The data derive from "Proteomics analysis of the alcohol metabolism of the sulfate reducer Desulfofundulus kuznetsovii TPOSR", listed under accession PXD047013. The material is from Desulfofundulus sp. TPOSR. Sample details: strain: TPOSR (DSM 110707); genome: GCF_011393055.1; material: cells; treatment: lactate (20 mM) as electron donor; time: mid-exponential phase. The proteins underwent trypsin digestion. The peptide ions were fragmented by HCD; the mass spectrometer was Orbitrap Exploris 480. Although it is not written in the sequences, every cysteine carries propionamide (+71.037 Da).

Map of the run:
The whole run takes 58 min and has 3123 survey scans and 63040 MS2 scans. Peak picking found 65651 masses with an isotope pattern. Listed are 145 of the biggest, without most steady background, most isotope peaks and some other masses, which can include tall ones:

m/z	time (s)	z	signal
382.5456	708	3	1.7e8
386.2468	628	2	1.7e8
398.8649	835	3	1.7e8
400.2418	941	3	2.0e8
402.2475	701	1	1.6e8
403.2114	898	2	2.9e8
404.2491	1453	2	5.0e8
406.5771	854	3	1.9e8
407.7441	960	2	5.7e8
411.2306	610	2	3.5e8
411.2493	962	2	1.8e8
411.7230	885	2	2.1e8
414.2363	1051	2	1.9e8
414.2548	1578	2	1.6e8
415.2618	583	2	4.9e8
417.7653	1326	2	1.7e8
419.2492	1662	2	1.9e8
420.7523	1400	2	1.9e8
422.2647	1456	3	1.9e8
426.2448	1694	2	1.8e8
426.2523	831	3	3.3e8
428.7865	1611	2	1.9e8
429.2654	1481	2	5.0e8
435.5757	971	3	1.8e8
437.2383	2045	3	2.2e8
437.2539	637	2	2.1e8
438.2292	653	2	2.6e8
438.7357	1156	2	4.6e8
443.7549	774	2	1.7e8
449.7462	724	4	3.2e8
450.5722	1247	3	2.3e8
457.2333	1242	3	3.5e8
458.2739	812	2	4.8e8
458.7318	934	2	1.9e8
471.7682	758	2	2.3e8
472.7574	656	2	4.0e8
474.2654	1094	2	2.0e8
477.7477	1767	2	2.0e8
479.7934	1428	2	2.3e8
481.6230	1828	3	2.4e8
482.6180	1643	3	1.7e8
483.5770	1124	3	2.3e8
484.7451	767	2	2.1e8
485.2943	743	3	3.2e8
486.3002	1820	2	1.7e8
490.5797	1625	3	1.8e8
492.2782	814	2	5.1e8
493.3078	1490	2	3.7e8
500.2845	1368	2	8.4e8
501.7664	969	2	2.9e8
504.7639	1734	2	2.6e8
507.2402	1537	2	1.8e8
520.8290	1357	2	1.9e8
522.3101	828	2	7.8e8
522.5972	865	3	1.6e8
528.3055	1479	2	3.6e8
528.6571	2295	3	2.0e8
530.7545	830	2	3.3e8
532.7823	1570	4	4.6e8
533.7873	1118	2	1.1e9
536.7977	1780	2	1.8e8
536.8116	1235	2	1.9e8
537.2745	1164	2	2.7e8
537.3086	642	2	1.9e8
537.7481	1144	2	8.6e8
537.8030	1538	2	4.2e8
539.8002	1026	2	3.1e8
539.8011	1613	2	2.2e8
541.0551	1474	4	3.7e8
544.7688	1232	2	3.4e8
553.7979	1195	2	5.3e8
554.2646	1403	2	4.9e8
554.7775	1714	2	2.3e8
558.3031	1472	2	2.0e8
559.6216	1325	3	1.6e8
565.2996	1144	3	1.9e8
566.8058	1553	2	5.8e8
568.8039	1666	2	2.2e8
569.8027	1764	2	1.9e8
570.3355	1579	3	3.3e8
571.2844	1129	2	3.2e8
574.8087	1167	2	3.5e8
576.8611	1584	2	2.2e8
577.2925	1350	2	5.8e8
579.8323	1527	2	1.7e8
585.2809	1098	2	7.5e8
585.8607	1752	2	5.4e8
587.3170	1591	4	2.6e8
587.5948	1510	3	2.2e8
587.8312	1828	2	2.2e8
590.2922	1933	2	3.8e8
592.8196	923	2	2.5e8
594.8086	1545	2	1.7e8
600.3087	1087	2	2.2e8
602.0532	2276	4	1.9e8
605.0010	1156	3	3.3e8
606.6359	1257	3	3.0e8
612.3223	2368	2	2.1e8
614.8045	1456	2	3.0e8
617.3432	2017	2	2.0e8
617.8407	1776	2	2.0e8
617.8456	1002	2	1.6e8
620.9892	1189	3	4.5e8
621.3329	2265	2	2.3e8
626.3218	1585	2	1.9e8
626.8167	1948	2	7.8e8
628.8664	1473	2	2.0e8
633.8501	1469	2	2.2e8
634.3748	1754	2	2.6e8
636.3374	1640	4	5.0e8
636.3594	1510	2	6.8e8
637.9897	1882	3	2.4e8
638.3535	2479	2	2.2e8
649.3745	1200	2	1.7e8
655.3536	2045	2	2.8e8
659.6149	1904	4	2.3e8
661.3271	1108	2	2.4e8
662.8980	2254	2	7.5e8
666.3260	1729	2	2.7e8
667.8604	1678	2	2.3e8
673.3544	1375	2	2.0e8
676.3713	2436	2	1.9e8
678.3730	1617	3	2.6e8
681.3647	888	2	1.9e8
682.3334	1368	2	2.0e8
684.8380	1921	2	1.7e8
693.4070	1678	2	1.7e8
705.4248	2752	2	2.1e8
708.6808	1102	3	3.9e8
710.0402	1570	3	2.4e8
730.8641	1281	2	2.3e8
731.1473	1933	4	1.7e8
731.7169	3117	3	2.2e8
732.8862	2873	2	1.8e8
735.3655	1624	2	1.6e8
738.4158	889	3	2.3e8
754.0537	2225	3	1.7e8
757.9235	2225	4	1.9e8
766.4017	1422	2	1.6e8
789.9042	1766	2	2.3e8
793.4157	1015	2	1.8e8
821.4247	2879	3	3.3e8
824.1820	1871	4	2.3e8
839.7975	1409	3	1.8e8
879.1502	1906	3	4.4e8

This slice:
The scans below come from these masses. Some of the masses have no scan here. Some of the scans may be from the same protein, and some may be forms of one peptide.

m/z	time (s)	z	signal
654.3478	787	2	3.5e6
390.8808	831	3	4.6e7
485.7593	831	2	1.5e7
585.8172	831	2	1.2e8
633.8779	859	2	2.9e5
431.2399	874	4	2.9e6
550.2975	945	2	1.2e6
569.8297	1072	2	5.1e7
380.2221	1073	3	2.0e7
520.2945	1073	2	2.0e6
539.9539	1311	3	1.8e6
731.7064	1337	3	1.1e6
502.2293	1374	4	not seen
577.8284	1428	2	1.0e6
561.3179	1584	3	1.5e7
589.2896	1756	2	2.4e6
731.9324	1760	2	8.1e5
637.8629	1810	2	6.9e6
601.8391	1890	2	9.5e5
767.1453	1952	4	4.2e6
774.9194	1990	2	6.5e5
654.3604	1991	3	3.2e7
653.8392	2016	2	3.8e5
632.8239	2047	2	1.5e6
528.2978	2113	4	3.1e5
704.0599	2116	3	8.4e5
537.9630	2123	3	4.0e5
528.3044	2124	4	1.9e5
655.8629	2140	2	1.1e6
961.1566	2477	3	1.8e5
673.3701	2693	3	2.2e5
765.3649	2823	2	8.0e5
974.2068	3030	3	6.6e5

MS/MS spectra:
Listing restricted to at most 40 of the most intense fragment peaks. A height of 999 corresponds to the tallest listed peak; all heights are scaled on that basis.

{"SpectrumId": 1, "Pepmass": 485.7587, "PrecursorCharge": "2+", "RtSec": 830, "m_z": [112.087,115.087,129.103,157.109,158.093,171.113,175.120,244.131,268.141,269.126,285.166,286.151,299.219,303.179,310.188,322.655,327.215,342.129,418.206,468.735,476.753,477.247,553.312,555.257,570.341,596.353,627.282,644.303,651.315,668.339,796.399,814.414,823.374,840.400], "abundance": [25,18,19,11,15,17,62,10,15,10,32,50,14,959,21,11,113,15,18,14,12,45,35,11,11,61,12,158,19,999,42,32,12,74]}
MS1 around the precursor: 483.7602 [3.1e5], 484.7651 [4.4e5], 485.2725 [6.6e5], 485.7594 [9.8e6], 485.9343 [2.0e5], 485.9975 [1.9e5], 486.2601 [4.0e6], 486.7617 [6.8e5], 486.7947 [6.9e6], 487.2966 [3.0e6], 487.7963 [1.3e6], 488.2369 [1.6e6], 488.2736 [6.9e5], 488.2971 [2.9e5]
Identified fragments:
- 175.120: y1
- 303.179: y2
- 418.206: y3
- 644.303: y5
- 322.655: y5 2+
- 171.113: b2
- 327.215: b3
- 553.312: b5
- 668.339: b6
- 796.399: b7
- 157.109: y1-H2O
- 158.093: y1-NH3
- 285.166: y2-H2O
- 286.151: y2-NH3
- 627.282: y5-NH3
- 840.400: y7-NH3
- 310.188: b3-NH3
- 651.315: b6-NH3
- 299.219: a3
- 476.753: prec-H2O 2+
- 477.247: prec-NH3 2+
- 342.129: internal-PED
- 112.087: R-NH3 immonium
Candidate peptides:
#1 IGRPEDQR (prob. 0.99)
Source protein: Large ribosomal subunit protein uL30 (rpmD, A0A1M6G9H4, Desulfofundulus thermosubterraneus)

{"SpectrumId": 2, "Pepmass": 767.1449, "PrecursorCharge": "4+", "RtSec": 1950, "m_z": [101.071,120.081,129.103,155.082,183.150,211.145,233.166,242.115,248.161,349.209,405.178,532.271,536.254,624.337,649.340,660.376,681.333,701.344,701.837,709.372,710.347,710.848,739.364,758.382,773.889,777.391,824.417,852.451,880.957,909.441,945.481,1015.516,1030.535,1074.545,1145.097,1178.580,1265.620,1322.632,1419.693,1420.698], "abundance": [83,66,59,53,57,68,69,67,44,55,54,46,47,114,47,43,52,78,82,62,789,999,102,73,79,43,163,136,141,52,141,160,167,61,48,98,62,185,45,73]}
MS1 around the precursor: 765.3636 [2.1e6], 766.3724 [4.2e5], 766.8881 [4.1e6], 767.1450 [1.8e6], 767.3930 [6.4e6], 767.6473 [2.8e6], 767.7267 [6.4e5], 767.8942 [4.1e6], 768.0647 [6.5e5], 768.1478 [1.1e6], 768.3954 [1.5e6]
Identified fragments:
- 660.376: y5
- 1074.545: y9
- 709.372: y12 2+
- 773.889: y13 2+
- 824.417: y14 2+
- 880.957: y15 2+
- 945.481: y16 2+
- 1030.535: y18 2+
- 1145.097: y20 2+
- 536.254: b4
- 649.340: b5
- 777.391: b6
- 233.166: a2
- 101.071: Q immonium
- 120.081: F immonium
Candidate peptides:
#1 FLQM(ox)IQTQGLELTESQKADVEDLEKR (prob. 0.90)
Source protein: Cell fate regulator YlbF, YheA/YmcA/DUF963 family (Controls sporulation, competence, biofilm development) (SAMN02745219_00453, A0A1M6BMU0, Desulfofundulus thermosubterraneus)
Likely co-fragmented peptide: IPGSYYLDFQTTK, 2+, precursor 766.89. Ions: b2 211.145, y2 248.161, y3 349.209, y5 624.337, y6 739.364, y7 852.451, b8 909.441, y8 1015.516, y9 1178.580, y11 1322.632, y12 1419.693

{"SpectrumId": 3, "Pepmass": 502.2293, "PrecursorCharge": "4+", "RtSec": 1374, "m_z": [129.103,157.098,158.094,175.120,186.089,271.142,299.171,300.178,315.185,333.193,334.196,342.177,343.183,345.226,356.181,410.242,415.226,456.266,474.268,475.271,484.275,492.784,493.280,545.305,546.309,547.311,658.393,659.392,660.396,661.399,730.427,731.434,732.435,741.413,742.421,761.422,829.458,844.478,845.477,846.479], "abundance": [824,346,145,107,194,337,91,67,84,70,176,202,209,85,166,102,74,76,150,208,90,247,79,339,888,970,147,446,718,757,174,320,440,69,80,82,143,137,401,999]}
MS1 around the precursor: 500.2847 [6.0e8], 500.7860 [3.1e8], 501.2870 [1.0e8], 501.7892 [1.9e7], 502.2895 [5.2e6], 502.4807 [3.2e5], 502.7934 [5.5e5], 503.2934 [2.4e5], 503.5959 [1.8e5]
Identified fragments: none made
Candidate peptides: no peptide assigned

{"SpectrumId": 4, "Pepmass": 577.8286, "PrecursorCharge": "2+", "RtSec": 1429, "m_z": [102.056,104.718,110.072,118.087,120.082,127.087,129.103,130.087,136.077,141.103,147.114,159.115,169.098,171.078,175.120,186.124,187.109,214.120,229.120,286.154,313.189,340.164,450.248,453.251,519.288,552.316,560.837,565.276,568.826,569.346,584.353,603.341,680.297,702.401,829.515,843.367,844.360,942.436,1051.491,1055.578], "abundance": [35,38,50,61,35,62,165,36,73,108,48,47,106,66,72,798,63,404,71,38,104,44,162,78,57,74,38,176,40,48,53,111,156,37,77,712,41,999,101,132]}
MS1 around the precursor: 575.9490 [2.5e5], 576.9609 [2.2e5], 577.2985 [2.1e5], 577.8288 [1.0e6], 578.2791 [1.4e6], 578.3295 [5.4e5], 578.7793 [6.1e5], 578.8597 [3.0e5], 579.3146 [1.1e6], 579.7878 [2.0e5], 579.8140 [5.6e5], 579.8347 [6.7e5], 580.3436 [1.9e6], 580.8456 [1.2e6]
Identified fragments:
- 118.087: y1
- 603.341: y5
- 702.401: y6
- 1055.578: y9
- 187.109: b2
- 340.164: b3
- 453.251: b4
- 552.316: b5
- 519.288: b9 2+
- 229.120: y2-H2O
- 169.098: b2-H2O
- 159.115: a2
- 568.826: prec-H2O 2+
- 102.056: E immonium
- 110.072: H immonium
Candidate peptides:
#1 VSH(ox)LVKVEEV (prob. 0.90)
Source protein: Large ribosomal subunit protein uL30 (rpmD, A0A1M6G9H4, Desulfofundulus thermosubterraneus)

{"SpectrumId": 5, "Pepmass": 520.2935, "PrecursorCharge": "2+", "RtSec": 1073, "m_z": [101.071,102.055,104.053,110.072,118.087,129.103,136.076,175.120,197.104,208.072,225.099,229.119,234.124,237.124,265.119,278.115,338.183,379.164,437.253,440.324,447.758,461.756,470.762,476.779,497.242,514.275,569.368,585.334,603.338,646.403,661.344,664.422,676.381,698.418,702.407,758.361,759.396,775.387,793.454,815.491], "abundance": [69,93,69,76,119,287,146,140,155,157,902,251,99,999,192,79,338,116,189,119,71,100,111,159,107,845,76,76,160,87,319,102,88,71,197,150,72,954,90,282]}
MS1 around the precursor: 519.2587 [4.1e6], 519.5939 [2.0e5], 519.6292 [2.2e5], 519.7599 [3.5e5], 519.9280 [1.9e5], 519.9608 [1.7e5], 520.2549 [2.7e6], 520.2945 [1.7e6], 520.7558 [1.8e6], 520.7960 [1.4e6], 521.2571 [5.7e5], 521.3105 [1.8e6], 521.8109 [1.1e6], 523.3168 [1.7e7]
Compared with scan 4, the neutral mass is about 115.07 Da lighter. Shared peaks include scan 4's y1, y5 and y6. Shifted by that mass, divided by the ion's charge: scan 4's b3 to 225.099 (b2 here), b4 to 338.183 (b3 here), b5 to 437.253 (b4 here), b9 2+ to 461.756 (b8 2+ here).
Identified fragments:
- 118.087: y1
- 603.338: y5
- 702.407: y6
- 815.491: y7
- 476.779: y8 2+
- 225.099: b2
- 338.183: b3
- 437.253: b4
- 664.422: b6
- 793.454: b7
- 461.756: b8 2+
- 229.119: y2-H2O
- 646.403: b6-H2O
- 197.104: a2
- 440.324: internal-LVKV
- 102.055: E immonium
- 110.072: H immonium
Candidate peptides:
#1 SHLVKVEEV (prob. 0.99)
Source protein: Large ribosomal subunit protein uL30 (rpmD, A0A1M6G9H4, Desulfofundulus thermosubterraneus)

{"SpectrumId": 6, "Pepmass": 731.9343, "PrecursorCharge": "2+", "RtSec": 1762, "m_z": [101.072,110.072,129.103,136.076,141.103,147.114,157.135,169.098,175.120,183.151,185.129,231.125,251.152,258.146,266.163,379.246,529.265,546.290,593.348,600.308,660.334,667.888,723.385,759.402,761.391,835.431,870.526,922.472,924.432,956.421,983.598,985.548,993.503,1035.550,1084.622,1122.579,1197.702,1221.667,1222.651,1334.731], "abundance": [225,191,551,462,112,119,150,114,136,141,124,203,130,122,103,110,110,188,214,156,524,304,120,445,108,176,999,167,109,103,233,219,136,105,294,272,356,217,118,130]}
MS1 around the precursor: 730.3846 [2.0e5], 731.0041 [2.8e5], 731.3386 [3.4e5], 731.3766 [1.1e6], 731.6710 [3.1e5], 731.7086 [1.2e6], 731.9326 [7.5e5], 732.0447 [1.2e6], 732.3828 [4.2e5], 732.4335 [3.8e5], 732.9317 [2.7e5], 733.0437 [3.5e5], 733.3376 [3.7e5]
Identified fragments:
- 175.120: y1
- 870.526: y7
- 985.548: y8
- 1084.622: y9
- 1197.702: y10
- 667.888: y11 2+
- 266.163: b2
- 379.246: b3
- 593.348: b5
- 101.072: Q immonium
- 110.072: H immonium
Candidate peptides:
#1 KHLVDPFPLLQR (prob. 0.99)
Source protein: Heterodisulfide reductase subunit B (SAMN02745219_00999, A0A1M6DU41, Desulfofundulus thermosubterraneus)
Likely co-fragmented peptide: LAQQMVKDGLDAYVNGDVQK, 3+, precursor 731.38. Ions: y1 147.114, b2 185.129, y5 546.290, y6 660.334, y7 759.402, y8 922.472, y9 993.503

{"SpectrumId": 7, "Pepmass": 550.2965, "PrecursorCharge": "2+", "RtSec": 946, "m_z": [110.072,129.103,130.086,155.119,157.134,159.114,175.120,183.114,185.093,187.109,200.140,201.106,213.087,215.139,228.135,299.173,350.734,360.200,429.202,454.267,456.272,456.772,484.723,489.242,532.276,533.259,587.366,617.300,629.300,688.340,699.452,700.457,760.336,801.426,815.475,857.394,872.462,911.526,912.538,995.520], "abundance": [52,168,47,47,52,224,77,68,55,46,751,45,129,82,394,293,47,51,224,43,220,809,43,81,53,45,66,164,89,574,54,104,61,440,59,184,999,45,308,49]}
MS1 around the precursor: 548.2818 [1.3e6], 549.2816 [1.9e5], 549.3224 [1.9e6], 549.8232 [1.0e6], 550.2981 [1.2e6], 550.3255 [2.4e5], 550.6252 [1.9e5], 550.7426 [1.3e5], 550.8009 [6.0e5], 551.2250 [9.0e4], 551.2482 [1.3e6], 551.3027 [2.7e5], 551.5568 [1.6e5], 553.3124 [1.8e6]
Identified fragments:
- 175.120: y1
- 360.200: y3
- 489.242: y4
- 617.300: y5
- 688.340: y6
- 801.426: y7
- 872.462: y8
- 228.135: b2
- 299.173: b3
- 200.140: a2
Candidate peptides:
#1 NIALAQEQGR (prob. 0.99)
Source protein: Heterodisulfide reductase subunit B (SAMN02745219_00999, A0A1M6DU41, Desulfofundulus thermosubterraneus)

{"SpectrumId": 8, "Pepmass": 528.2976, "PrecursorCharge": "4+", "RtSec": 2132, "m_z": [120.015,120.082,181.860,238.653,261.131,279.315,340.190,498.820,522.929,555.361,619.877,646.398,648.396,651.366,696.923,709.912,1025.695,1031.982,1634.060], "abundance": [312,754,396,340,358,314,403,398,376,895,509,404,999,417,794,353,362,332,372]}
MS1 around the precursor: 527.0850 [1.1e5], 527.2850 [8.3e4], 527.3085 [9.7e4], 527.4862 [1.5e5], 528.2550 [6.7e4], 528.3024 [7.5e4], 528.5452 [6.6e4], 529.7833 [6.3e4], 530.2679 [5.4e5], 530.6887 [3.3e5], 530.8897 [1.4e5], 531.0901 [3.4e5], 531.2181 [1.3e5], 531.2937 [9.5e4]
Identified fragments:
- 498.820: y8 2+
- 555.361: y9 2+
- 619.877: y10 2+
- 648.396: y11 2+
- 696.923: y12 2+
- 120.082: F immonium
Candidate peptides:
#1 ANTHFFPGEILRPLTQIR (prob. 0.90)
Source protein: Agmatinase (SAMN02745219_03049, A0A1M6L4I3, Desulfofundulus thermosubterraneus)

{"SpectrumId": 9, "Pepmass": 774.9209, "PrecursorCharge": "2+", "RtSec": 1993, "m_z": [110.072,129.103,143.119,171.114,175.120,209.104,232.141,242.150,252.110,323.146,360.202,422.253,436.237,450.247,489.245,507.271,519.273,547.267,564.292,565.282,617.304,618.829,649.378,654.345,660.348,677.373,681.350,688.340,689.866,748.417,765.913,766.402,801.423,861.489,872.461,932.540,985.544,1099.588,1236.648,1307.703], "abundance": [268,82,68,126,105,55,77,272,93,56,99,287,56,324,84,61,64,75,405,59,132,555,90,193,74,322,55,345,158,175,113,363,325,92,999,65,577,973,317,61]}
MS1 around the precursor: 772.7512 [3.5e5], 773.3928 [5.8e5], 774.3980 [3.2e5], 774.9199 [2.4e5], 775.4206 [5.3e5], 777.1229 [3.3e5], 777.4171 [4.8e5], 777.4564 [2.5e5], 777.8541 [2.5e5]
Relative to scan 7, this peptide measures about 449.25 Da heavier. The peaks in common include scan 7's y1, y3, y4, y5, y6, y7 and y8. Shifted by that mass: scan 7's b2 to 677.373 (b7 here), b3 to 748.417 (b8 here).
Identified fragments:
- 175.120: y1
- 232.141: y2
- 360.202: y3
- 489.245: y4
- 617.304: y5
- 688.340: y6
- 801.423: y7
- 872.461: y8
- 985.544: y9
- 1099.588: y10
- 1236.648: y11
- 618.829: y11 2+
- 1307.703: y12
- 654.345: y12 2+
- 689.866: y13 2+
- 171.114: b2
- 242.150: b3
- 450.247: b5
- 564.292: b6
- 677.373: b7
- 748.417: b8
- 861.489: b9
- 932.540: b10
- 681.350: y13-NH3 2+
- 547.267: b6-NH3
- 660.348: b7-NH3
- 422.253: b9-H2O 2+
- 143.119: a2
- 649.378: a7
- 765.913: prec-H2O 2+
- 766.402: prec-NH3 2+
- 209.104: internal-AH
- 252.110: internal-HN
- 323.146: internal-AHN
- 110.072: H immonium
Candidate peptides:
#1 GLAAHNIALAQEQGR (prob. 0.99)
Source protein: Heterodisulfide reductase subunit B (SAMN02745219_00999, A0A1M6DU41, Desulfofundulus thermosubterraneus)

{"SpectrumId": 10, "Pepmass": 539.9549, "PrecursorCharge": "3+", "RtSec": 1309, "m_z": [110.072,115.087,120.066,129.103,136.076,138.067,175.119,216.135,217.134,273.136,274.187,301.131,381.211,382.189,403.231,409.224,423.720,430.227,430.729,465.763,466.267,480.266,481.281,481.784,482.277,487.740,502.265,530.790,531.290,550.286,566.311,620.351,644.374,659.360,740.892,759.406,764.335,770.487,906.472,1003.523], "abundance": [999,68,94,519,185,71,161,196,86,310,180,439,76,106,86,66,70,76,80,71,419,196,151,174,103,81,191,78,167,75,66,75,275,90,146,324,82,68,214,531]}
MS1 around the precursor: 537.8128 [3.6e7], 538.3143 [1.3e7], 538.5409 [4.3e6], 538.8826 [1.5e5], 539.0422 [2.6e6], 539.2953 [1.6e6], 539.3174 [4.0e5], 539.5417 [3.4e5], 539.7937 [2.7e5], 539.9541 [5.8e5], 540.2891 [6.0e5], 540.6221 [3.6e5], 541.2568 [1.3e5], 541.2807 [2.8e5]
Identified fragments:
- 175.119: y1
- 274.187: y2
- 403.231: y3
- 531.290: y4
- 644.374: y5
- 759.406: y6
- 906.472: y7
- 1003.523: y8
- 502.265: y8 2+
- 566.311: y9 2+
- 659.360: y11 2+
- 740.892: y12 2+
- 301.131: b2
- 430.227: b7 2+
- 487.740: b8 2+
- 382.189: b3-H2O
- 273.136: a2
- 216.135: internal-SK
- 110.072: H immonium
- 136.076: Y immonium
- 430.729: b7 2+ isotope
Candidate peptides:
#1 HYVSKPFDLQEVR (prob. 0.99)
Source protein: Stage 0 sporulation protein A homolog (SAMN02745219_02844, A0A1M6KC69, Desulfofundulus thermosubterraneus)

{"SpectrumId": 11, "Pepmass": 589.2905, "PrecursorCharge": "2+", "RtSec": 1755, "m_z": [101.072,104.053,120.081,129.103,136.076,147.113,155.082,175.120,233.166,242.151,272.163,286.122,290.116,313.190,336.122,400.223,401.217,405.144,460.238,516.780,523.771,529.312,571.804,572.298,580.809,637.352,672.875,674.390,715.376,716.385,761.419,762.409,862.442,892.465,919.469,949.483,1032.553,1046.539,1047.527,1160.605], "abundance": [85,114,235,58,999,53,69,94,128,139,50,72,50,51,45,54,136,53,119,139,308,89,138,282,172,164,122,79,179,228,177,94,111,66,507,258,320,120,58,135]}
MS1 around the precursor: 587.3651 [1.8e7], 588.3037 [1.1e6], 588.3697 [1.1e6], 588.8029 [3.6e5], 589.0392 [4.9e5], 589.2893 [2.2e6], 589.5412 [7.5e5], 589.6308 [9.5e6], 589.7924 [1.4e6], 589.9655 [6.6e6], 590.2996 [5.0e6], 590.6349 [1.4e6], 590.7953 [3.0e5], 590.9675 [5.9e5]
Identified fragments:
- 175.120: y1
- 674.390: y6
- 761.419: y7
- 892.465: y8
- 949.483: y9
- 1046.539: y10
- 523.771: y10 2+
- 286.122: b3
- 104.053: M immonium
Candidate peptides:
#1 MPGMSGLDTLR (prob. 0.99)
Source protein: Stage 0 sporulation protein A homolog (SAMN02745219_02844, A0A1M6KC69, Desulfofundulus thermosubterraneus)
Likely co-fragmented peptide: DGYSAIQLGFGEKPER, 3+, precursor 589.63. Ions: b3 336.122, y3 401.217, y4 529.312, y6 715.376, y7 862.442, y8 919.469, y9 1032.553, y10 1160.605

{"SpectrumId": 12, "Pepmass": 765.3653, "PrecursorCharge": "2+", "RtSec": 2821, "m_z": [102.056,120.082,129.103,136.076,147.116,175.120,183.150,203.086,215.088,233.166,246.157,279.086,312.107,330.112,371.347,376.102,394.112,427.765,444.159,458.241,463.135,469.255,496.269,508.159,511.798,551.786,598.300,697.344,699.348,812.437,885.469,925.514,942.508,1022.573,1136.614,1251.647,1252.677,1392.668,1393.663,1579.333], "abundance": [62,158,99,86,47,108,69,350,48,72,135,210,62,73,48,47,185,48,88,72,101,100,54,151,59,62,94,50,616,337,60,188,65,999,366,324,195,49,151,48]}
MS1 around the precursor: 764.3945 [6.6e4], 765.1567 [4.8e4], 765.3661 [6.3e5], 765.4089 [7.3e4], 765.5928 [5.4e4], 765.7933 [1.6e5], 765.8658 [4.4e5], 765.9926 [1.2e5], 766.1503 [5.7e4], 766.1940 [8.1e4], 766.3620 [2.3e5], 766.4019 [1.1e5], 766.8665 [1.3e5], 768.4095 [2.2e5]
Identified fragments:
- 175.120: y1
- 469.255: y3
- 598.300: y4
- 699.348: y5
- 812.437: y6
- 925.514: y7
- 1022.573: y8
- 511.798: y8 2+
- 1136.614: y9
- 1251.647: y10
- 279.086: b2
- 394.112: b3
- 508.159: b4
- 215.088: b2-CH4SO
- 330.112: b3-CH4SO
- 376.102: b3-H2O
- 444.159: b4-CH4SO
- 102.056: E immonium
- 120.082: F immonium
Candidate peptides:
#1 M(ox)MDNPLITEFFR (prob. 0.60)
#2 MM(ox)DNPLITEFFR (prob. 0.40)
The peaks do not settle the modification site.
Source protein: Cell fate regulator YlbF, YheA/YmcA/DUF963 family (Controls sporulation, competence, biofilm development) (SAMN02745219_00453, A0A1M6BMU0, Desulfofundulus thermosubterraneus)

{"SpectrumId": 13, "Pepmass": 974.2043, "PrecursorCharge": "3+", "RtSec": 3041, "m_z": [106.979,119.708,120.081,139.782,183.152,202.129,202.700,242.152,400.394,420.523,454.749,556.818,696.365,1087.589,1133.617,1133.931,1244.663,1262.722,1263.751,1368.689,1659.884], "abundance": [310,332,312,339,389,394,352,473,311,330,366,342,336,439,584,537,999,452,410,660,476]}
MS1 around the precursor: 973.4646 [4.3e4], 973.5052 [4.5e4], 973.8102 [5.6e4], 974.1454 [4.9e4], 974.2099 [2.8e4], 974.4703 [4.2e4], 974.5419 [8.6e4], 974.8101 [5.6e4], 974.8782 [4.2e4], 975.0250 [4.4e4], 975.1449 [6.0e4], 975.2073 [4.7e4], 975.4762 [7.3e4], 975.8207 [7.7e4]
Identified fragments: none made
Candidate peptides: no confident match

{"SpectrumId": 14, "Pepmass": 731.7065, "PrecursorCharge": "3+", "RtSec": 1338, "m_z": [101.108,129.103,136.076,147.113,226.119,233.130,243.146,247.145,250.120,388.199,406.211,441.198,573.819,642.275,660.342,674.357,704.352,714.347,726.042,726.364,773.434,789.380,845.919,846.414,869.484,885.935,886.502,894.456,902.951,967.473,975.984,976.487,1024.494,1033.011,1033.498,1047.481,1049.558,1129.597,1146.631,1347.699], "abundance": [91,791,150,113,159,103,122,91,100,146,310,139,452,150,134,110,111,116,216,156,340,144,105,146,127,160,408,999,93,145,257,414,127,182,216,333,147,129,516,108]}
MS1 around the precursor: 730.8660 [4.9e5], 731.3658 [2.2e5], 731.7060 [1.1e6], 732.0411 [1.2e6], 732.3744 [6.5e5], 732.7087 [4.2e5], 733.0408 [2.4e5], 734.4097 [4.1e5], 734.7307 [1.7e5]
Identified fragments:
- 147.113: y1
- 660.342: y5
- 773.434: y6
- 886.502: y7
- 1049.558: y8
- 1146.631: y9
- 573.819: y9 2+
- 1347.699: y11
- 674.357: y11 2+
- 789.380: y13 2+
- 845.919: y14 2+
- 894.456: y15 2+
- 975.984: y16 2+
- 1033.011: y17 2+
- 243.146: b2
- 406.211: b3
- 846.414: b7
- 1047.481: b9
- 902.951: b15 2+
- 129.103: y1-H2O
- 869.484: y7-NH3
- 1129.597: y9-NH3
- 885.935: y15-NH3 2+
- 967.473: y16-NH3 2+
- 1024.494: y17-NH3 2+
- 226.119: b2-NH3
- 388.199: b3-H2O
- 714.347: b6-NH3
- 101.108: a1
- 441.198: internal-PLDD
- 642.275: internal-PLDDSN
- 136.076: Y immonium
- 976.487: y16 2+ isotope
Candidate peptides:
#1 KNYPLDDSNPYIIRDQNK (prob. 0.99)
Source protein: 4Fe-4S dicluster domain-containing protein (GFC01_00110, A0A6N7IM53, Desulfofundulus thermobenzoicus)

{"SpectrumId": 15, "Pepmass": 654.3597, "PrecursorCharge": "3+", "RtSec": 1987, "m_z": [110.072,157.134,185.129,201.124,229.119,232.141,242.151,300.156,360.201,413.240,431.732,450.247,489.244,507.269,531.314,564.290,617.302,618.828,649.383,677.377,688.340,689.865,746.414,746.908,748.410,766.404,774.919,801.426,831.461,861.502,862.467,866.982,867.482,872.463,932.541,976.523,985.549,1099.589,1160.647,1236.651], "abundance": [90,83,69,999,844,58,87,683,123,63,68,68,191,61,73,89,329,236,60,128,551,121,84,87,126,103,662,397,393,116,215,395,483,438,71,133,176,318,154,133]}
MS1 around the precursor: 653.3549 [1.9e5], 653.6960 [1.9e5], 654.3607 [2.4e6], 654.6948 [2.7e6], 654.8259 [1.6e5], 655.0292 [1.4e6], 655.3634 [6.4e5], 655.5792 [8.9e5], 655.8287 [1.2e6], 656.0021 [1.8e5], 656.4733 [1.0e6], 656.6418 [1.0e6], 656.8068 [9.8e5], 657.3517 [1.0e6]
Relative to scan 9, the neutral mass is about 412.23 Da heavier. The two peak together, so the shorter may have broken off the longer in the ion source. Shared peaks include scan 9's y6, y7, y8, y9, y10, y11, y11 2+ and y13 2+. Shifted by that mass: that scan's b6 to 976.523 (b10 here), b8 to 1160.647 (b12 here).
Identified fragments:
- 232.141: y2
- 360.201: y3
- 489.244: y4
- 617.302: y5
- 688.340: y6
- 801.426: y7
- 872.463: y8
- 985.549: y9
- 1099.589: y10
- 1236.651: y11
- 618.828: y11 2+
- 689.865: y13 2+
- 746.414: y14 2+
- 774.919: y15 2+
- 831.461: y16 2+
- 866.982: y17 2+
- 229.119: b2
- 300.156: b3
- 413.240: b4
- 976.523: b10
- 1160.647: b12
- 766.404: y15-NH3 2+
- 201.124: a2
- 157.134: internal-LA-CO
- 185.129: internal-LA
- 242.151: internal-ALG
- 110.072: H immonium
- 867.482: y17 2+ isotope
Candidate peptides:
#1 DLALGLAAHNIALAQEQGR (prob. 0.99)
Source protein: Heterodisulfide reductase subunit B (SAMN02745219_00999, A0A1M6DU41, Desulfofundulus thermosubterraneus)

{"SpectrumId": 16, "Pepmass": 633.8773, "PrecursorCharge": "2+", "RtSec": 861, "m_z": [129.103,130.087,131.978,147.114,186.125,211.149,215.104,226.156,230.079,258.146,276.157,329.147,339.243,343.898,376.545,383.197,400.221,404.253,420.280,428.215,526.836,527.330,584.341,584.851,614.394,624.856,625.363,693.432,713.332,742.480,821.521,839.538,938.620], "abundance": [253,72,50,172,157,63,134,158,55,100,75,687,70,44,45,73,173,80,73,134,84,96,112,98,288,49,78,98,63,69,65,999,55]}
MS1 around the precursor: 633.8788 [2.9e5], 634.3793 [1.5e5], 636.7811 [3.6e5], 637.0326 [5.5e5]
Identified fragments:
- 147.114: y1
- 276.157: y2
- 404.253: y3
- 614.394: y5
- 742.480: y6
- 839.538: y7
- 420.280: y7 2+
- 938.620: y8
- 526.836: y9 2+
- 584.341: y10 2+
- 215.104: b2
- 329.147: b3
- 428.215: b4
- 129.103: y1-H2O
- 130.087: y1-NH3
- 258.146: y2-H2O
- 821.521: y7-H2O
- 400.221: a4
- 625.363: prec-NH3 2+
- 226.156: internal-PK
- 230.079: internal-DN
- 339.243: internal-KPI
- 693.432: internal-PKPIKE
Candidate peptides:
#1 VDNVPKPIKEK (prob. 0.99)
Source protein: Large ribosomal subunit protein bL12 (rplL, A0A1M6LZB9, Desulfofundulus thermosubterraneus)

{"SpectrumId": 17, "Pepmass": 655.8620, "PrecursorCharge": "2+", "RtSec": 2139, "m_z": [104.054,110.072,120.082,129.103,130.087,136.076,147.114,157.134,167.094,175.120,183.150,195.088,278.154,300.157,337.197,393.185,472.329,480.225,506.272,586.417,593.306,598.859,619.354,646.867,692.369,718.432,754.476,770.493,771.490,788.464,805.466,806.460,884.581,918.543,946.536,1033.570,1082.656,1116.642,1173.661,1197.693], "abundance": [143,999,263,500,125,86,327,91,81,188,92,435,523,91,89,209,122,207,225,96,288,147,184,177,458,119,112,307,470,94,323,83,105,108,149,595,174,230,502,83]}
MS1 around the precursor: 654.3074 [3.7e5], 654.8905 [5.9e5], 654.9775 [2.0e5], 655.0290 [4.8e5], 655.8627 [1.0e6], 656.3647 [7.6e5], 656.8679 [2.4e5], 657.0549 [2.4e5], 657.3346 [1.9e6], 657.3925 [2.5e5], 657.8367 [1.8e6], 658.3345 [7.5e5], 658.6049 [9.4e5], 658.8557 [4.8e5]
Identified fragments:
- 147.114: y1
- 278.154: y2
- 393.185: y3
- 506.272: y4
- 619.354: y5
- 718.432: y6
- 946.536: y8
- 1116.642: y10
- 1173.661: y11
- 195.088: b2
- 480.225: b5
- 593.306: b6
- 692.369: b7
- 805.466: b8
- 918.543: b9
- 1033.570: b10
- 129.103: y1-H2O
- 130.087: y1-NH3
- 167.094: a2
- 646.867: prec-H2O 2+
- 104.054: M immonium
- 110.072: H immonium
Candidate peptides:
#1 HGGIDLVLLDMK (prob. 0.99)
Source protein: Stage 0 sporulation protein A homolog (SAMN02745219_02844, A0A1M6KC69, Desulfofundulus thermosubterraneus)

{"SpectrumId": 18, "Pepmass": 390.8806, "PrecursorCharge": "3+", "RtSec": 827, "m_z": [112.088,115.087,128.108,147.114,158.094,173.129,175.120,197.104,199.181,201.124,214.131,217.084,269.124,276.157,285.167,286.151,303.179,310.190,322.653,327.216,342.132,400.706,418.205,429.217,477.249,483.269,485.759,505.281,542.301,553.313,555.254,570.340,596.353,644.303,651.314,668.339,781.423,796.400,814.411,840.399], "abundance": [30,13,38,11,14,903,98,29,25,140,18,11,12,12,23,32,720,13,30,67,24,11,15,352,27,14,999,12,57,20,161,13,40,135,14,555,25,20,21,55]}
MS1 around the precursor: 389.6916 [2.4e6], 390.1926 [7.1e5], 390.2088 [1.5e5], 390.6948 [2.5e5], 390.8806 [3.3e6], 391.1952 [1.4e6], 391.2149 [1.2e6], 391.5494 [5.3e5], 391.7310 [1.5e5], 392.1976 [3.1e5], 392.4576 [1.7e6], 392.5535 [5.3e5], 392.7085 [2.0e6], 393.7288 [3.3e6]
Compared with scan 1, this peptide measures about 200.12 Da heavier. The two peak together, so the shorter may have broken off the longer in the ion source. Shared peaks include that scan's y1, y2, y3, y5 and y5 2+.
Identified fragments:
- 175.120: y1
- 303.179: y2
- 418.205: y3
- 644.303: y5
- 322.653: y5 2+
- 400.706: y6 2+
- 429.217: y7 2+
- 485.759: y8 2+
- 542.301: y9 2+
- 201.124: b2
- 158.094: y1-NH3
- 285.167: y2-H2O
- 286.151: y2-NH3
- 840.399: y7-NH3
- 477.249: y8-NH3 2+
- 173.129: a2
- 214.131: internal-GR
- 327.216: internal-IGR
- 342.132: internal-PED
- 112.088: R-NH3 immonium
Candidate peptides:
#1 SLIGRPEDQR (prob. 0.99)
Source protein: Large ribosomal subunit protein uL30 (rpmD, A0A1M6G9H4, Desulfofundulus thermosubterraneus)

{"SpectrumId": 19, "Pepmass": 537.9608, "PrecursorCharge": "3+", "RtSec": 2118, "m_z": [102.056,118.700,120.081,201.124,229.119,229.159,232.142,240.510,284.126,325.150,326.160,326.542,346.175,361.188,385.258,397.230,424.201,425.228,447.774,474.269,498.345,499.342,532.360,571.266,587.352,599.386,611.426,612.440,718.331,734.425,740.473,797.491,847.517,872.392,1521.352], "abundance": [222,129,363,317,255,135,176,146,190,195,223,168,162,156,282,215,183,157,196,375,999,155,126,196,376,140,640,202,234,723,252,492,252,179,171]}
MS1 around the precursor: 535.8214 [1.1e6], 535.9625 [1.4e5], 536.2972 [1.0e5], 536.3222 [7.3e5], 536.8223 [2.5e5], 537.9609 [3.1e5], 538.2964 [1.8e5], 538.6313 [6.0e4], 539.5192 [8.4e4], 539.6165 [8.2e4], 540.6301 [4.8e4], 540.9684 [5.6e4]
Identified fragments:
- 229.159: y2
- 385.258: y3
- 498.345: y4
- 611.426: y5
- 740.473: y6
- 797.491: y7
- 447.774: y8 2+
- 424.201: b4
- 571.266: b5
- 718.331: b6
- 872.392: b8
- 284.126: internal-PGE
- 102.056: E immonium
- 120.081: F immonium
Candidate peptides:
#1 ANTHFFPGEILRPL (prob. 0.99)
Source protein: Agmatinase (SAMN02745219_03049, A0A1M6L4I3, Desulfofundulus thermosubterraneus)

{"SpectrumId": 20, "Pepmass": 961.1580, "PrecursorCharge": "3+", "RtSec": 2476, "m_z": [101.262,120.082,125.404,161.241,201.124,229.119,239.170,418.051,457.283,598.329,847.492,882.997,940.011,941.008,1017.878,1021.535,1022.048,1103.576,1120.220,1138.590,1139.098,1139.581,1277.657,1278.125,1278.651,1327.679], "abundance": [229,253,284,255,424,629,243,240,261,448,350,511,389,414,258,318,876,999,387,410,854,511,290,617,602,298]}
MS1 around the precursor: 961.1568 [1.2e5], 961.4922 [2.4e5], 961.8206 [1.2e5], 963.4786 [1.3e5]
Identified fragments:
- 598.329: y11 2+
- 940.011: y18 2+
- 1021.535: y19 2+
- 1138.590: y21 2+
- 1277.657: y23 2+
- 229.119: b2
- 201.124: a2
- 1139.098: y21 2+ isotope
Candidate peptides:
#1 DLVDYAYYDAGDIVLPPGRVQESLGR (prob. 0.60)
Source protein: Agmatinase (SAMN02745219_03049, A0A1M6L4I3, Desulfofundulus thermosubterraneus), if the peptide is right

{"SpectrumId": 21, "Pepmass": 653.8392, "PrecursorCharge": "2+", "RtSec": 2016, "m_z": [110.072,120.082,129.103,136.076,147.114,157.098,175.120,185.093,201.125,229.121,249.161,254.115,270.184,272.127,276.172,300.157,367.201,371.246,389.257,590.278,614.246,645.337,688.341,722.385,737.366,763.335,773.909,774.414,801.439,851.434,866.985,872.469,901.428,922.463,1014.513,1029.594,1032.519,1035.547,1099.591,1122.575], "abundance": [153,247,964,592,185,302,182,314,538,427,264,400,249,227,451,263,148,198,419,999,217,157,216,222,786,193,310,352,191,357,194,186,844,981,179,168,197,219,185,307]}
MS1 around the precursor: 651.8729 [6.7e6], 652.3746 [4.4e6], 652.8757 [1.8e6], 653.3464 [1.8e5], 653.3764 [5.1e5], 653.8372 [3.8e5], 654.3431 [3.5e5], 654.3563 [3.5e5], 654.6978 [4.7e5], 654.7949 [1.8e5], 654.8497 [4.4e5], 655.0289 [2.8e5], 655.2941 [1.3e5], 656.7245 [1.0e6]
Identified fragments:
- 175.120: y1
- 722.385: y6
- 851.434: y7
- 922.463: y8
- 1035.547: y9
- 1122.575: y10
- 185.093: b2
- 272.127: b3
- 254.115: b3-H2O
- 367.201: b4-H2O
- 157.098: a2
- 120.082: F immonium
Candidate peptides:
#1 SPSIAETLDFAR (prob. 0.99)
Source protein: MoxR-like ATPase (SAMN02745219_03078, A0A1M6L803, Desulfofundulus thermosubterraneus)

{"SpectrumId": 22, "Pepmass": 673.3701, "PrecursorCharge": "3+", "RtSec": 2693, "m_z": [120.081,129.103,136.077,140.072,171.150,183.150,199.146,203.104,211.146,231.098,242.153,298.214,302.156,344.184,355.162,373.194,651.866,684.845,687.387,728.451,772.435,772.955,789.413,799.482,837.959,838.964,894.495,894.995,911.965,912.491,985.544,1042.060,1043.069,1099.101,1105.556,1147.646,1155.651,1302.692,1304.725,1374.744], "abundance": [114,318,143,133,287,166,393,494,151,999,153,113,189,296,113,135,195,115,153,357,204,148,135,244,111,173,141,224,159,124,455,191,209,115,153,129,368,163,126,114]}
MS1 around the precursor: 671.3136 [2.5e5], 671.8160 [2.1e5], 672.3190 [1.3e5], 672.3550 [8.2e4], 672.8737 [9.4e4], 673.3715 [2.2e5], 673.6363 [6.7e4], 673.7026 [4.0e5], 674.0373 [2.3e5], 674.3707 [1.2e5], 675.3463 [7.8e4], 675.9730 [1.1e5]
Identified fragments:
- 728.451: y6
- 799.482: y7
- 985.544: y9
- 1155.651: y11
- 651.866: y12 2+
- 687.387: y13 2+
- 772.435: y15 2+
- 837.959: y16 2+
- 894.495: y17 2+
- 231.098: b2
- 344.184: b3
- 129.103: y1-H2O
- 203.104: a2
- 302.156: internal-LMG
- 355.162: internal-GEAP
- 373.194: internal-MGLA
- 120.081: F immonium
- 894.995: y17 2+ isotope
Candidate peptides:
#1 TELMGLAFGLGEAPGWLKK (prob. 0.99)
Source protein: Heterodisulfide reductase subunit B (SAMN02745219_00999, A0A1M6DU41, Desulfofundulus thermosubterraneus)

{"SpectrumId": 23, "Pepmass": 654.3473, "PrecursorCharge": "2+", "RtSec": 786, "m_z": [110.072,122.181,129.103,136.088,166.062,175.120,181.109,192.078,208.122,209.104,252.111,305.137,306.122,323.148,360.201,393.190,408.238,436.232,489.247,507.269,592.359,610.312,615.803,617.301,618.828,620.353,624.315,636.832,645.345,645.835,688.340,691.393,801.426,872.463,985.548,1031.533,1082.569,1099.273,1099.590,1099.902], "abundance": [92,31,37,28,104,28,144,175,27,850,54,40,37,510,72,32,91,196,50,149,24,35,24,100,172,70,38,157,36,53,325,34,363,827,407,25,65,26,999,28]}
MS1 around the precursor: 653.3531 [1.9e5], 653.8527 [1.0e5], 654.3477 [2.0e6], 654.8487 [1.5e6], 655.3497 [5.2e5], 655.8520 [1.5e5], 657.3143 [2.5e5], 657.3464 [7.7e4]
Relative to scan 7, the neutral mass is about 208.10 Da heavier. Recurring here: scan 7's y1, y3, y4, y5, y6, y7 and y8. Moved by the same mass: scan 7's b2 to 436.232 (b4 here), b3 to 507.269 (b5 here).
Identified fragments:
- 175.120: y1
- 360.201: y3
- 489.247: y4
- 617.301: y5
- 688.340: y6
- 801.426: y7
- 872.463: y8
- 985.548: y9
- 1099.590: y10
- 618.828: y11 2+
- 209.104: b2
- 323.148: b3
- 436.232: b4
- 507.269: b5
- 620.353: b6
- 691.393: b7
- 1082.569: y10-NH3
- 610.312: y11-NH3 2+
- 305.137: b3-H2O
- 306.122: b3-NH3
- 181.109: a2
- 408.238: a4
- 592.359: a6
- 645.345: prec-H2O 2+
- 645.835: prec-NH3 2+
- 252.111: internal-HN
- 110.072: H immonium
Candidate peptides:
#1 AHNIALAQEQGR (prob. 0.99)
Source protein: Heterodisulfide reductase subunit B (SAMN02745219_00999, A0A1M6DU41, Desulfofundulus thermosubterraneus)

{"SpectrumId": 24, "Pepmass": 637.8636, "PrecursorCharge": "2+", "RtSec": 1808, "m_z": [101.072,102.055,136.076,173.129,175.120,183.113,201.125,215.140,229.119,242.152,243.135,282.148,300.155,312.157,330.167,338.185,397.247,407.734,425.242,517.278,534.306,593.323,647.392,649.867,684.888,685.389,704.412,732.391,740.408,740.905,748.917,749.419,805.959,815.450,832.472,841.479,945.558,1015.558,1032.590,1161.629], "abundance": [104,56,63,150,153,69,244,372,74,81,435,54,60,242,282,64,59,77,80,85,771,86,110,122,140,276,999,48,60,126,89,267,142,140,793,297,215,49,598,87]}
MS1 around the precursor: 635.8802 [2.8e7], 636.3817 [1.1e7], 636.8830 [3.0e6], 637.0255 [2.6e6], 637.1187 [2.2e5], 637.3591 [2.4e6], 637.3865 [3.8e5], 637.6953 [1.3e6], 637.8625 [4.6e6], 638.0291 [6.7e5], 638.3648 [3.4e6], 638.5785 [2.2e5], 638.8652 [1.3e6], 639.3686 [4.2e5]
Identified fragments:
- 175.120: y1
- 338.185: y2
- 534.306: y4
- 647.392: y5
- 704.412: y6
- 832.472: y7
- 945.558: y8
- 1032.590: y9
- 1161.629: y10
- 243.135: b2
- 330.167: b3
- 517.278: y4-NH3
- 815.450: y7-NH3
- 1015.558: y9-NH3
- 312.157: b3-H2O
- 425.242: b4-H2O
- 215.140: a2
- 173.129: internal-SL-CO
- 183.113: internal-SL-H2O
- 201.125: internal-SL
- 242.152: internal-LQ
- 101.072: Q immonium
- 102.055: E immonium
- 136.076: Y immonium
Candidate peptides:
#1 LESLQGLPVYR (prob. 0.99)
Source protein: Acetyltransferase (SAMN02745219_02323, A0A1M6IHG4, Desulfofundulus thermosubterraneus)

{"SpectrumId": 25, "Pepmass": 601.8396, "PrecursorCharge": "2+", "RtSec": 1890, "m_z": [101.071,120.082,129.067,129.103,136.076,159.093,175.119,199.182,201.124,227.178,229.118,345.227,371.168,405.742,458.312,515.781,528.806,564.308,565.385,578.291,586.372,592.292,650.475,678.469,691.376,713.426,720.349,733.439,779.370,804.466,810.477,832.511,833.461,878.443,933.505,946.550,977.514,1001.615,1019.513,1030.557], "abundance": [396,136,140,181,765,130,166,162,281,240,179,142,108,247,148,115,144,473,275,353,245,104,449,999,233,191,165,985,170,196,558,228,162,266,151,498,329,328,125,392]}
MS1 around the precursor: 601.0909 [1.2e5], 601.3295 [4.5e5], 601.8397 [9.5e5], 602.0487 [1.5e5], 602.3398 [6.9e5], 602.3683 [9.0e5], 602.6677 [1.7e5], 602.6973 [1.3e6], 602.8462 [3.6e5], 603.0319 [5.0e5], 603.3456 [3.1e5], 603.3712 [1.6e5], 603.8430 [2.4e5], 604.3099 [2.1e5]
Identified fragments:
- 175.119: y1
- 345.227: y3
- 458.312: y4
- 586.372: y5
- 733.439: y6
- 832.511: y7
- 946.550: y8
- 129.067: b2
- 371.168: b4
- 101.071: a2
- 120.082: F immonium
Candidate peptides:
#1 GAQNVFQLGIR (prob. 0.99)
Source protein: Agmatinase (SAMN02745219_03049, A0A1M6L4I3, Desulfofundulus thermosubterraneus)

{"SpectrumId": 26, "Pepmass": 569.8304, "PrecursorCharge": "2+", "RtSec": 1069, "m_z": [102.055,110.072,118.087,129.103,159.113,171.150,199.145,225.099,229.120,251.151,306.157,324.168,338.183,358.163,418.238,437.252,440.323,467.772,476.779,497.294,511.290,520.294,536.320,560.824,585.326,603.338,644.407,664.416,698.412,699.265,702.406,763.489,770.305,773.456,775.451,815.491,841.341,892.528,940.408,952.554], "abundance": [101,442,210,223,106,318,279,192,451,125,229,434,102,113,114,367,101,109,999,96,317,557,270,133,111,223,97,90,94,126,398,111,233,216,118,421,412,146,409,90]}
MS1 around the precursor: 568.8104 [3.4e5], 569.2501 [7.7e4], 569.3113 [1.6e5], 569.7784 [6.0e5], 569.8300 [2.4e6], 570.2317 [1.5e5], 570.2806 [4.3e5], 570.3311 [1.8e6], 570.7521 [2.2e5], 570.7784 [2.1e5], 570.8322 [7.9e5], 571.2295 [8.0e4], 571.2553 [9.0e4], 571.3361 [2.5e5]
Relative to scan 4, this peptide measures about 16.00 Da lighter. The peaks in common include that scan's y1, y5 and y6. Moved by the same mass, divided by the ion's charge: that scan's b3 to 324.168, b4 to 437.252, b5 to 536.320, b9 2+ to 511.290.
Identified fragments:
- 118.087: y1
- 603.338: y5
- 702.406: y6
- 815.491: y7
- 952.554: y8
- 476.779: y8 2+
- 520.294: y9 2+
- 324.168: b3
- 437.252: b4
- 536.320: b5
- 664.416: b6
- 763.489: b7
- 892.528: b8
- 511.290: b9 2+
- 229.120: y2-H2O
- 358.163: y3-H2O
- 585.326: y5-H2O
- 467.772: y8-H2O 2+
- 306.157: b3-H2O
- 159.113: a2
- 560.824: prec-H2O 2+
- 225.099: internal-SH
- 251.151: internal-HL
- 338.183: internal-SHL
- 440.323: internal-LVKV
- 102.055: E immonium
- 110.072: H immonium
Candidate peptides:
#1 VSHLVKVEEV (prob. 0.99)
Source protein: Large ribosomal subunit protein uL30 (rpmD, A0A1M6G9H4, Desulfofundulus thermosubterraneus)

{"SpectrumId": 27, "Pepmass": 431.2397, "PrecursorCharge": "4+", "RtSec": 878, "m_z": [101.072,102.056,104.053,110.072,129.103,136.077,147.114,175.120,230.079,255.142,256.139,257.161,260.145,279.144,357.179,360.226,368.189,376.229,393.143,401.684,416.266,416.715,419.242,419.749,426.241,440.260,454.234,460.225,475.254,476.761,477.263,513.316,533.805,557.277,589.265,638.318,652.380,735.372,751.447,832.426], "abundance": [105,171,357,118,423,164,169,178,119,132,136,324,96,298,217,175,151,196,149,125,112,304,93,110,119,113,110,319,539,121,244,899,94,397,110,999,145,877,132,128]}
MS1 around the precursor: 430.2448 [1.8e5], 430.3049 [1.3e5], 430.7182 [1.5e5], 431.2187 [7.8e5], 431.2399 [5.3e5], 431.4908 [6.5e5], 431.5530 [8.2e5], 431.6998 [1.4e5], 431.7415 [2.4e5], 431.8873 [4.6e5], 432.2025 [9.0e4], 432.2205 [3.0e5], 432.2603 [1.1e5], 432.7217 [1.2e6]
Identified fragments:
- 175.120: y1
- 416.266: y3
- 513.316: y4
- 257.161: y4 2+
- 652.380: b6
- 751.447: b7
- 376.229: b7 2+
- 440.260: b8 2+
- 101.072: Q immonium
- 110.072: H immonium
Candidate peptides:
#1 KLHSSVVQNDTPQIR (prob. 0.90)
Source protein: Large ribosomal subunit protein uL30 (rpmD, A0A1M6G9H4, Desulfofundulus thermosubterraneus)

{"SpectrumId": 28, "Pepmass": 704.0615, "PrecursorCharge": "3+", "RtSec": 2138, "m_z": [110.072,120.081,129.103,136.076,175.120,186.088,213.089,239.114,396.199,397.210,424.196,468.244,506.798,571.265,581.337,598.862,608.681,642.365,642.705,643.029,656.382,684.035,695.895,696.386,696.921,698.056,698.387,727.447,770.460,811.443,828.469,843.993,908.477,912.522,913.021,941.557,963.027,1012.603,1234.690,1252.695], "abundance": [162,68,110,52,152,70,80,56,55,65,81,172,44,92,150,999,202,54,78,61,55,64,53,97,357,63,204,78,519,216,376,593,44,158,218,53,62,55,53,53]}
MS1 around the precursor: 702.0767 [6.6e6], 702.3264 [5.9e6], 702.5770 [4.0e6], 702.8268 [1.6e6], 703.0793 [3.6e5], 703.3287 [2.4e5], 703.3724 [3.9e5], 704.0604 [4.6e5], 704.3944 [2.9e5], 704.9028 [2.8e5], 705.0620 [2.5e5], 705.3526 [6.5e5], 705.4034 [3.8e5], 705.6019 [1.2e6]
Compared with scan 19, the neutral mass is about 498.30 Da heavier. Recurring here: scan 19's b4 and b5. Shifted by that mass, divided by the ion's charge: that scan's y2 to 727.447 (y6 here), y8 2+ to 696.921 (y12 2+ here).
Identified fragments:
- 175.120: y1
- 727.447: y6
- 696.921: y12 2+
- 770.460: y13 2+
- 843.993: y14 2+
- 912.522: y15 2+
- 608.681: y15 3+
- 642.365: y16 3+
- 186.088: b2
- 424.196: b4
- 571.265: b5
- 396.199: a4
- 698.056: prec-H2O 3+
- 698.387: prec-NH3 3+
- 239.114: internal-TH
- 397.210: internal-PGEI
- 110.072: H immonium
- 120.081: F immonium
- 642.705: y16 3+ isotope
- 913.021: y15 2+ isotope
Candidate peptides:
#1 ANTHFFPGEILRPLTQIR (prob. 0.90)
Source protein: Agmatinase (SAMN02745219_03049, A0A1M6L4I3, Desulfofundulus thermosubterraneus)

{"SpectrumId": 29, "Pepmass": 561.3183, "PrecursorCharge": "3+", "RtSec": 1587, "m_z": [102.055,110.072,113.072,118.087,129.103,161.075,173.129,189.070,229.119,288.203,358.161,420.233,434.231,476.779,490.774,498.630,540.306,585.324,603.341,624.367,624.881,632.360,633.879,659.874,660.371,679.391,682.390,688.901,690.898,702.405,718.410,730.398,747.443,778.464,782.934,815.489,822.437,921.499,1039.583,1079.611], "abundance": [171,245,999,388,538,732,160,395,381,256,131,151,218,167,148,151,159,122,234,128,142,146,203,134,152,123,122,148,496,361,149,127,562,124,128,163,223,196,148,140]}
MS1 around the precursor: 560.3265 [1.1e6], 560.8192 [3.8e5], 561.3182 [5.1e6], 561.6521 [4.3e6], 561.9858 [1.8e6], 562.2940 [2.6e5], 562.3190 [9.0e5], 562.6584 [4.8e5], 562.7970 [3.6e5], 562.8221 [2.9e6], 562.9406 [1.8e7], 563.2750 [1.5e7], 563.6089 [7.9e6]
Relative to scan 26, this peptide measures about 543.29 Da heavier. The peaks in common include that scan's y1, y5, y6, y7 and y8 2+. Moved by the same mass, divided by the ion's charge: that scan's b5 to 1079.611 (b10 here), b9 2+ to 782.934 (b14 2+ here).
Identified fragments:
- 118.087: y1
- 603.341: y5
- 702.405: y6
- 815.489: y7
- 476.779: y8 2+
- 1039.583: y9
- 633.879: y11 2+
- 690.898: y12 2+
- 747.443: y13 2+
- 498.630: y13 3+
- 189.070: b2
- 730.398: b7
- 434.231: b8 2+
- 490.774: b9 2+
- 1079.611: b10
- 540.306: b10 2+
- 718.410: b13 2+
- 782.934: b14 2+
- 229.119: y2-H2O
- 358.161: y3-H2O
- 585.324: y5-H2O
- 682.390: y12-NH3 2+
- 161.075: a2
- 102.055: E immonium
- 110.072: H immonium
Candidate peptides:
#1 GMINKVSHLVKVEEV (prob. 0.99)
Source protein: Large ribosomal subunit protein uL30 (rpmD, A0A1M6G9H4, Desulfofundulus thermosubterraneus)

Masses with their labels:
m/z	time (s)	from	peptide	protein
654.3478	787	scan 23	AHNIALAQEQGR	Heterodisulfide reductase subunit B (A0A1M6DU41)
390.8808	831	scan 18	SLIGRPEDQR	rpmD
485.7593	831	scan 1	IGRPEDQR	rpmD
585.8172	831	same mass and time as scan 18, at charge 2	SLIGRPEDQR	rpmD
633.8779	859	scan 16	VDNVPKPIKEK	rplL
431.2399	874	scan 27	KLHSSVVQNDTPQIR	rpmD
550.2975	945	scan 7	NIALAQEQGR	Heterodisulfide reductase subunit B (A0A1M6DU41)
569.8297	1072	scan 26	VSHLVKVEEV	rpmD
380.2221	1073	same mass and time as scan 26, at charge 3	VSHLVKVEEV	rpmD
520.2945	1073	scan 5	SHLVKVEEV	rpmD
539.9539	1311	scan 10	HYVSKPFDLQEVR	Stage 0 sporulation protein A homolog (A0A1M6KC69)
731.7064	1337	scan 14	KNYPLDDSNPYIIRDQNK	4Fe-4S dicluster domain-containing protein (A0A6N7IM53)
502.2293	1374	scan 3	unassigned	-
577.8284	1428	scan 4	VSH(ox)LVKVEEV	rpmD
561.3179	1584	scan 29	GMINKVSHLVKVEEV	rpmD
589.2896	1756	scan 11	MPGMSGLDTLR	Stage 0 sporulation protein A homolog (A0A1M6KC69)
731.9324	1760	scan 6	KHLVDPFPLLQR	Heterodisulfide reductase subunit B (A0A1M6DU41)
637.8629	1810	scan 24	LESLQGLPVYR	Acetyltransferase (A0A1M6IHG4)
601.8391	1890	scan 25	GAQNVFQLGIR	Agmatinase (A0A1M6L4I3)
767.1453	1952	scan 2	FLQM(ox)IQTQGLELTESQKADVEDLEKR	Cell fate regulator YlbF, YheA/YmcA/DUF963 family (Controls sporulation, competence, biofilm development) (A0A1M6BMU0)
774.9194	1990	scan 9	GLAAHNIALAQEQGR	Heterodisulfide reductase subunit B (A0A1M6DU41)
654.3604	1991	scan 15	DLALGLAAHNIALAQEQGR	Heterodisulfide reductase subunit B (A0A1M6DU41)
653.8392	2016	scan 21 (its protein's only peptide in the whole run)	SPSIAETLDFAR	MoxR-like ATPase (A0A1M6L803) (rests on one peptide)
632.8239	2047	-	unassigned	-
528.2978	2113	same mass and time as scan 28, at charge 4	ANTHFFPGEILRPLTQIR	Agmatinase (A0A1M6L4I3)
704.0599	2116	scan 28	ANTHFFPGEILRPLTQIR	Agmatinase (A0A1M6L4I3)
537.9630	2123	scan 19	ANTHFFPGEILRPL	Agmatinase (A0A1M6L4I3)
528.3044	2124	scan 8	ANTHFFPGEILRPLTQIR	Agmatinase (A0A1M6L4I3)
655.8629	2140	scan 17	HGGIDLVLLDMK	Stage 0 sporulation protein A homolog (A0A1M6KC69)
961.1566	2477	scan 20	DLVDYAYYDAGDIVLPPGRVQESLGR (uncertain)	Agmatinase (A0A1M6L4I3), if the peptide is right
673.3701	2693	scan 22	TELMGLAFGLGEAPGWLKK	Heterodisulfide reductase subunit B (A0A1M6DU41)
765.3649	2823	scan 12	M(ox)MDNPLITEFFR (site uncertain)	Cell fate regulator YlbF, YheA/YmcA/DUF963 family (Controls sporulation, competence, biofilm development) (A0A1M6BMU0)
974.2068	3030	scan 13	unassigned	-

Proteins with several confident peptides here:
- Scans 1, 4, 5, 18, 26, 27 and 29: 6 peptides of Large ribosomal subunit protein uL30 (rpmD, A0A1M6G9H4, Desulfofundulus thermosubterraneus). These scans cover residues 11-20 and 30-59 of its 59 residues.
- Scans 2 and 12: 2 peptides of Cell fate regulator YlbF, YheA/YmcA/DUF963 family (Controls sporulation, competence, biofilm development) (SAMN02745219_00453, A0A1M6BMU0, Desulfofundulus thermosubterraneus). These scans cover residues 49-86 of its 126 residues.
- Scans 6, 7, 9, 15, 22 and 23: 6 peptides of Heterodisulfide reductase subunit B (SAMN02745219_00999, A0A1M6DU41, Desulfofundulus thermosubterraneus). These scans cover residues 53-71 and 249-278 of its 283 residues.
- Scans 8, 19, 25 and 28: 3 peptides of Agmatinase (SAMN02745219_03049, A0A1M6L4I3, Desulfofundulus thermosubterraneus). These scans cover residues 163-173 and 185-202 of its 289 residues. Scan 20 may belong here too.
- Scans 10, 11 and 17: 3 peptides of Stage 0 sporulation protein A homolog (SAMN02745219_02844, A0A1M6KC69, Desulfofundulus thermosubterraneus). These scans cover residues 47-69 and 102-114 of its 135 residues.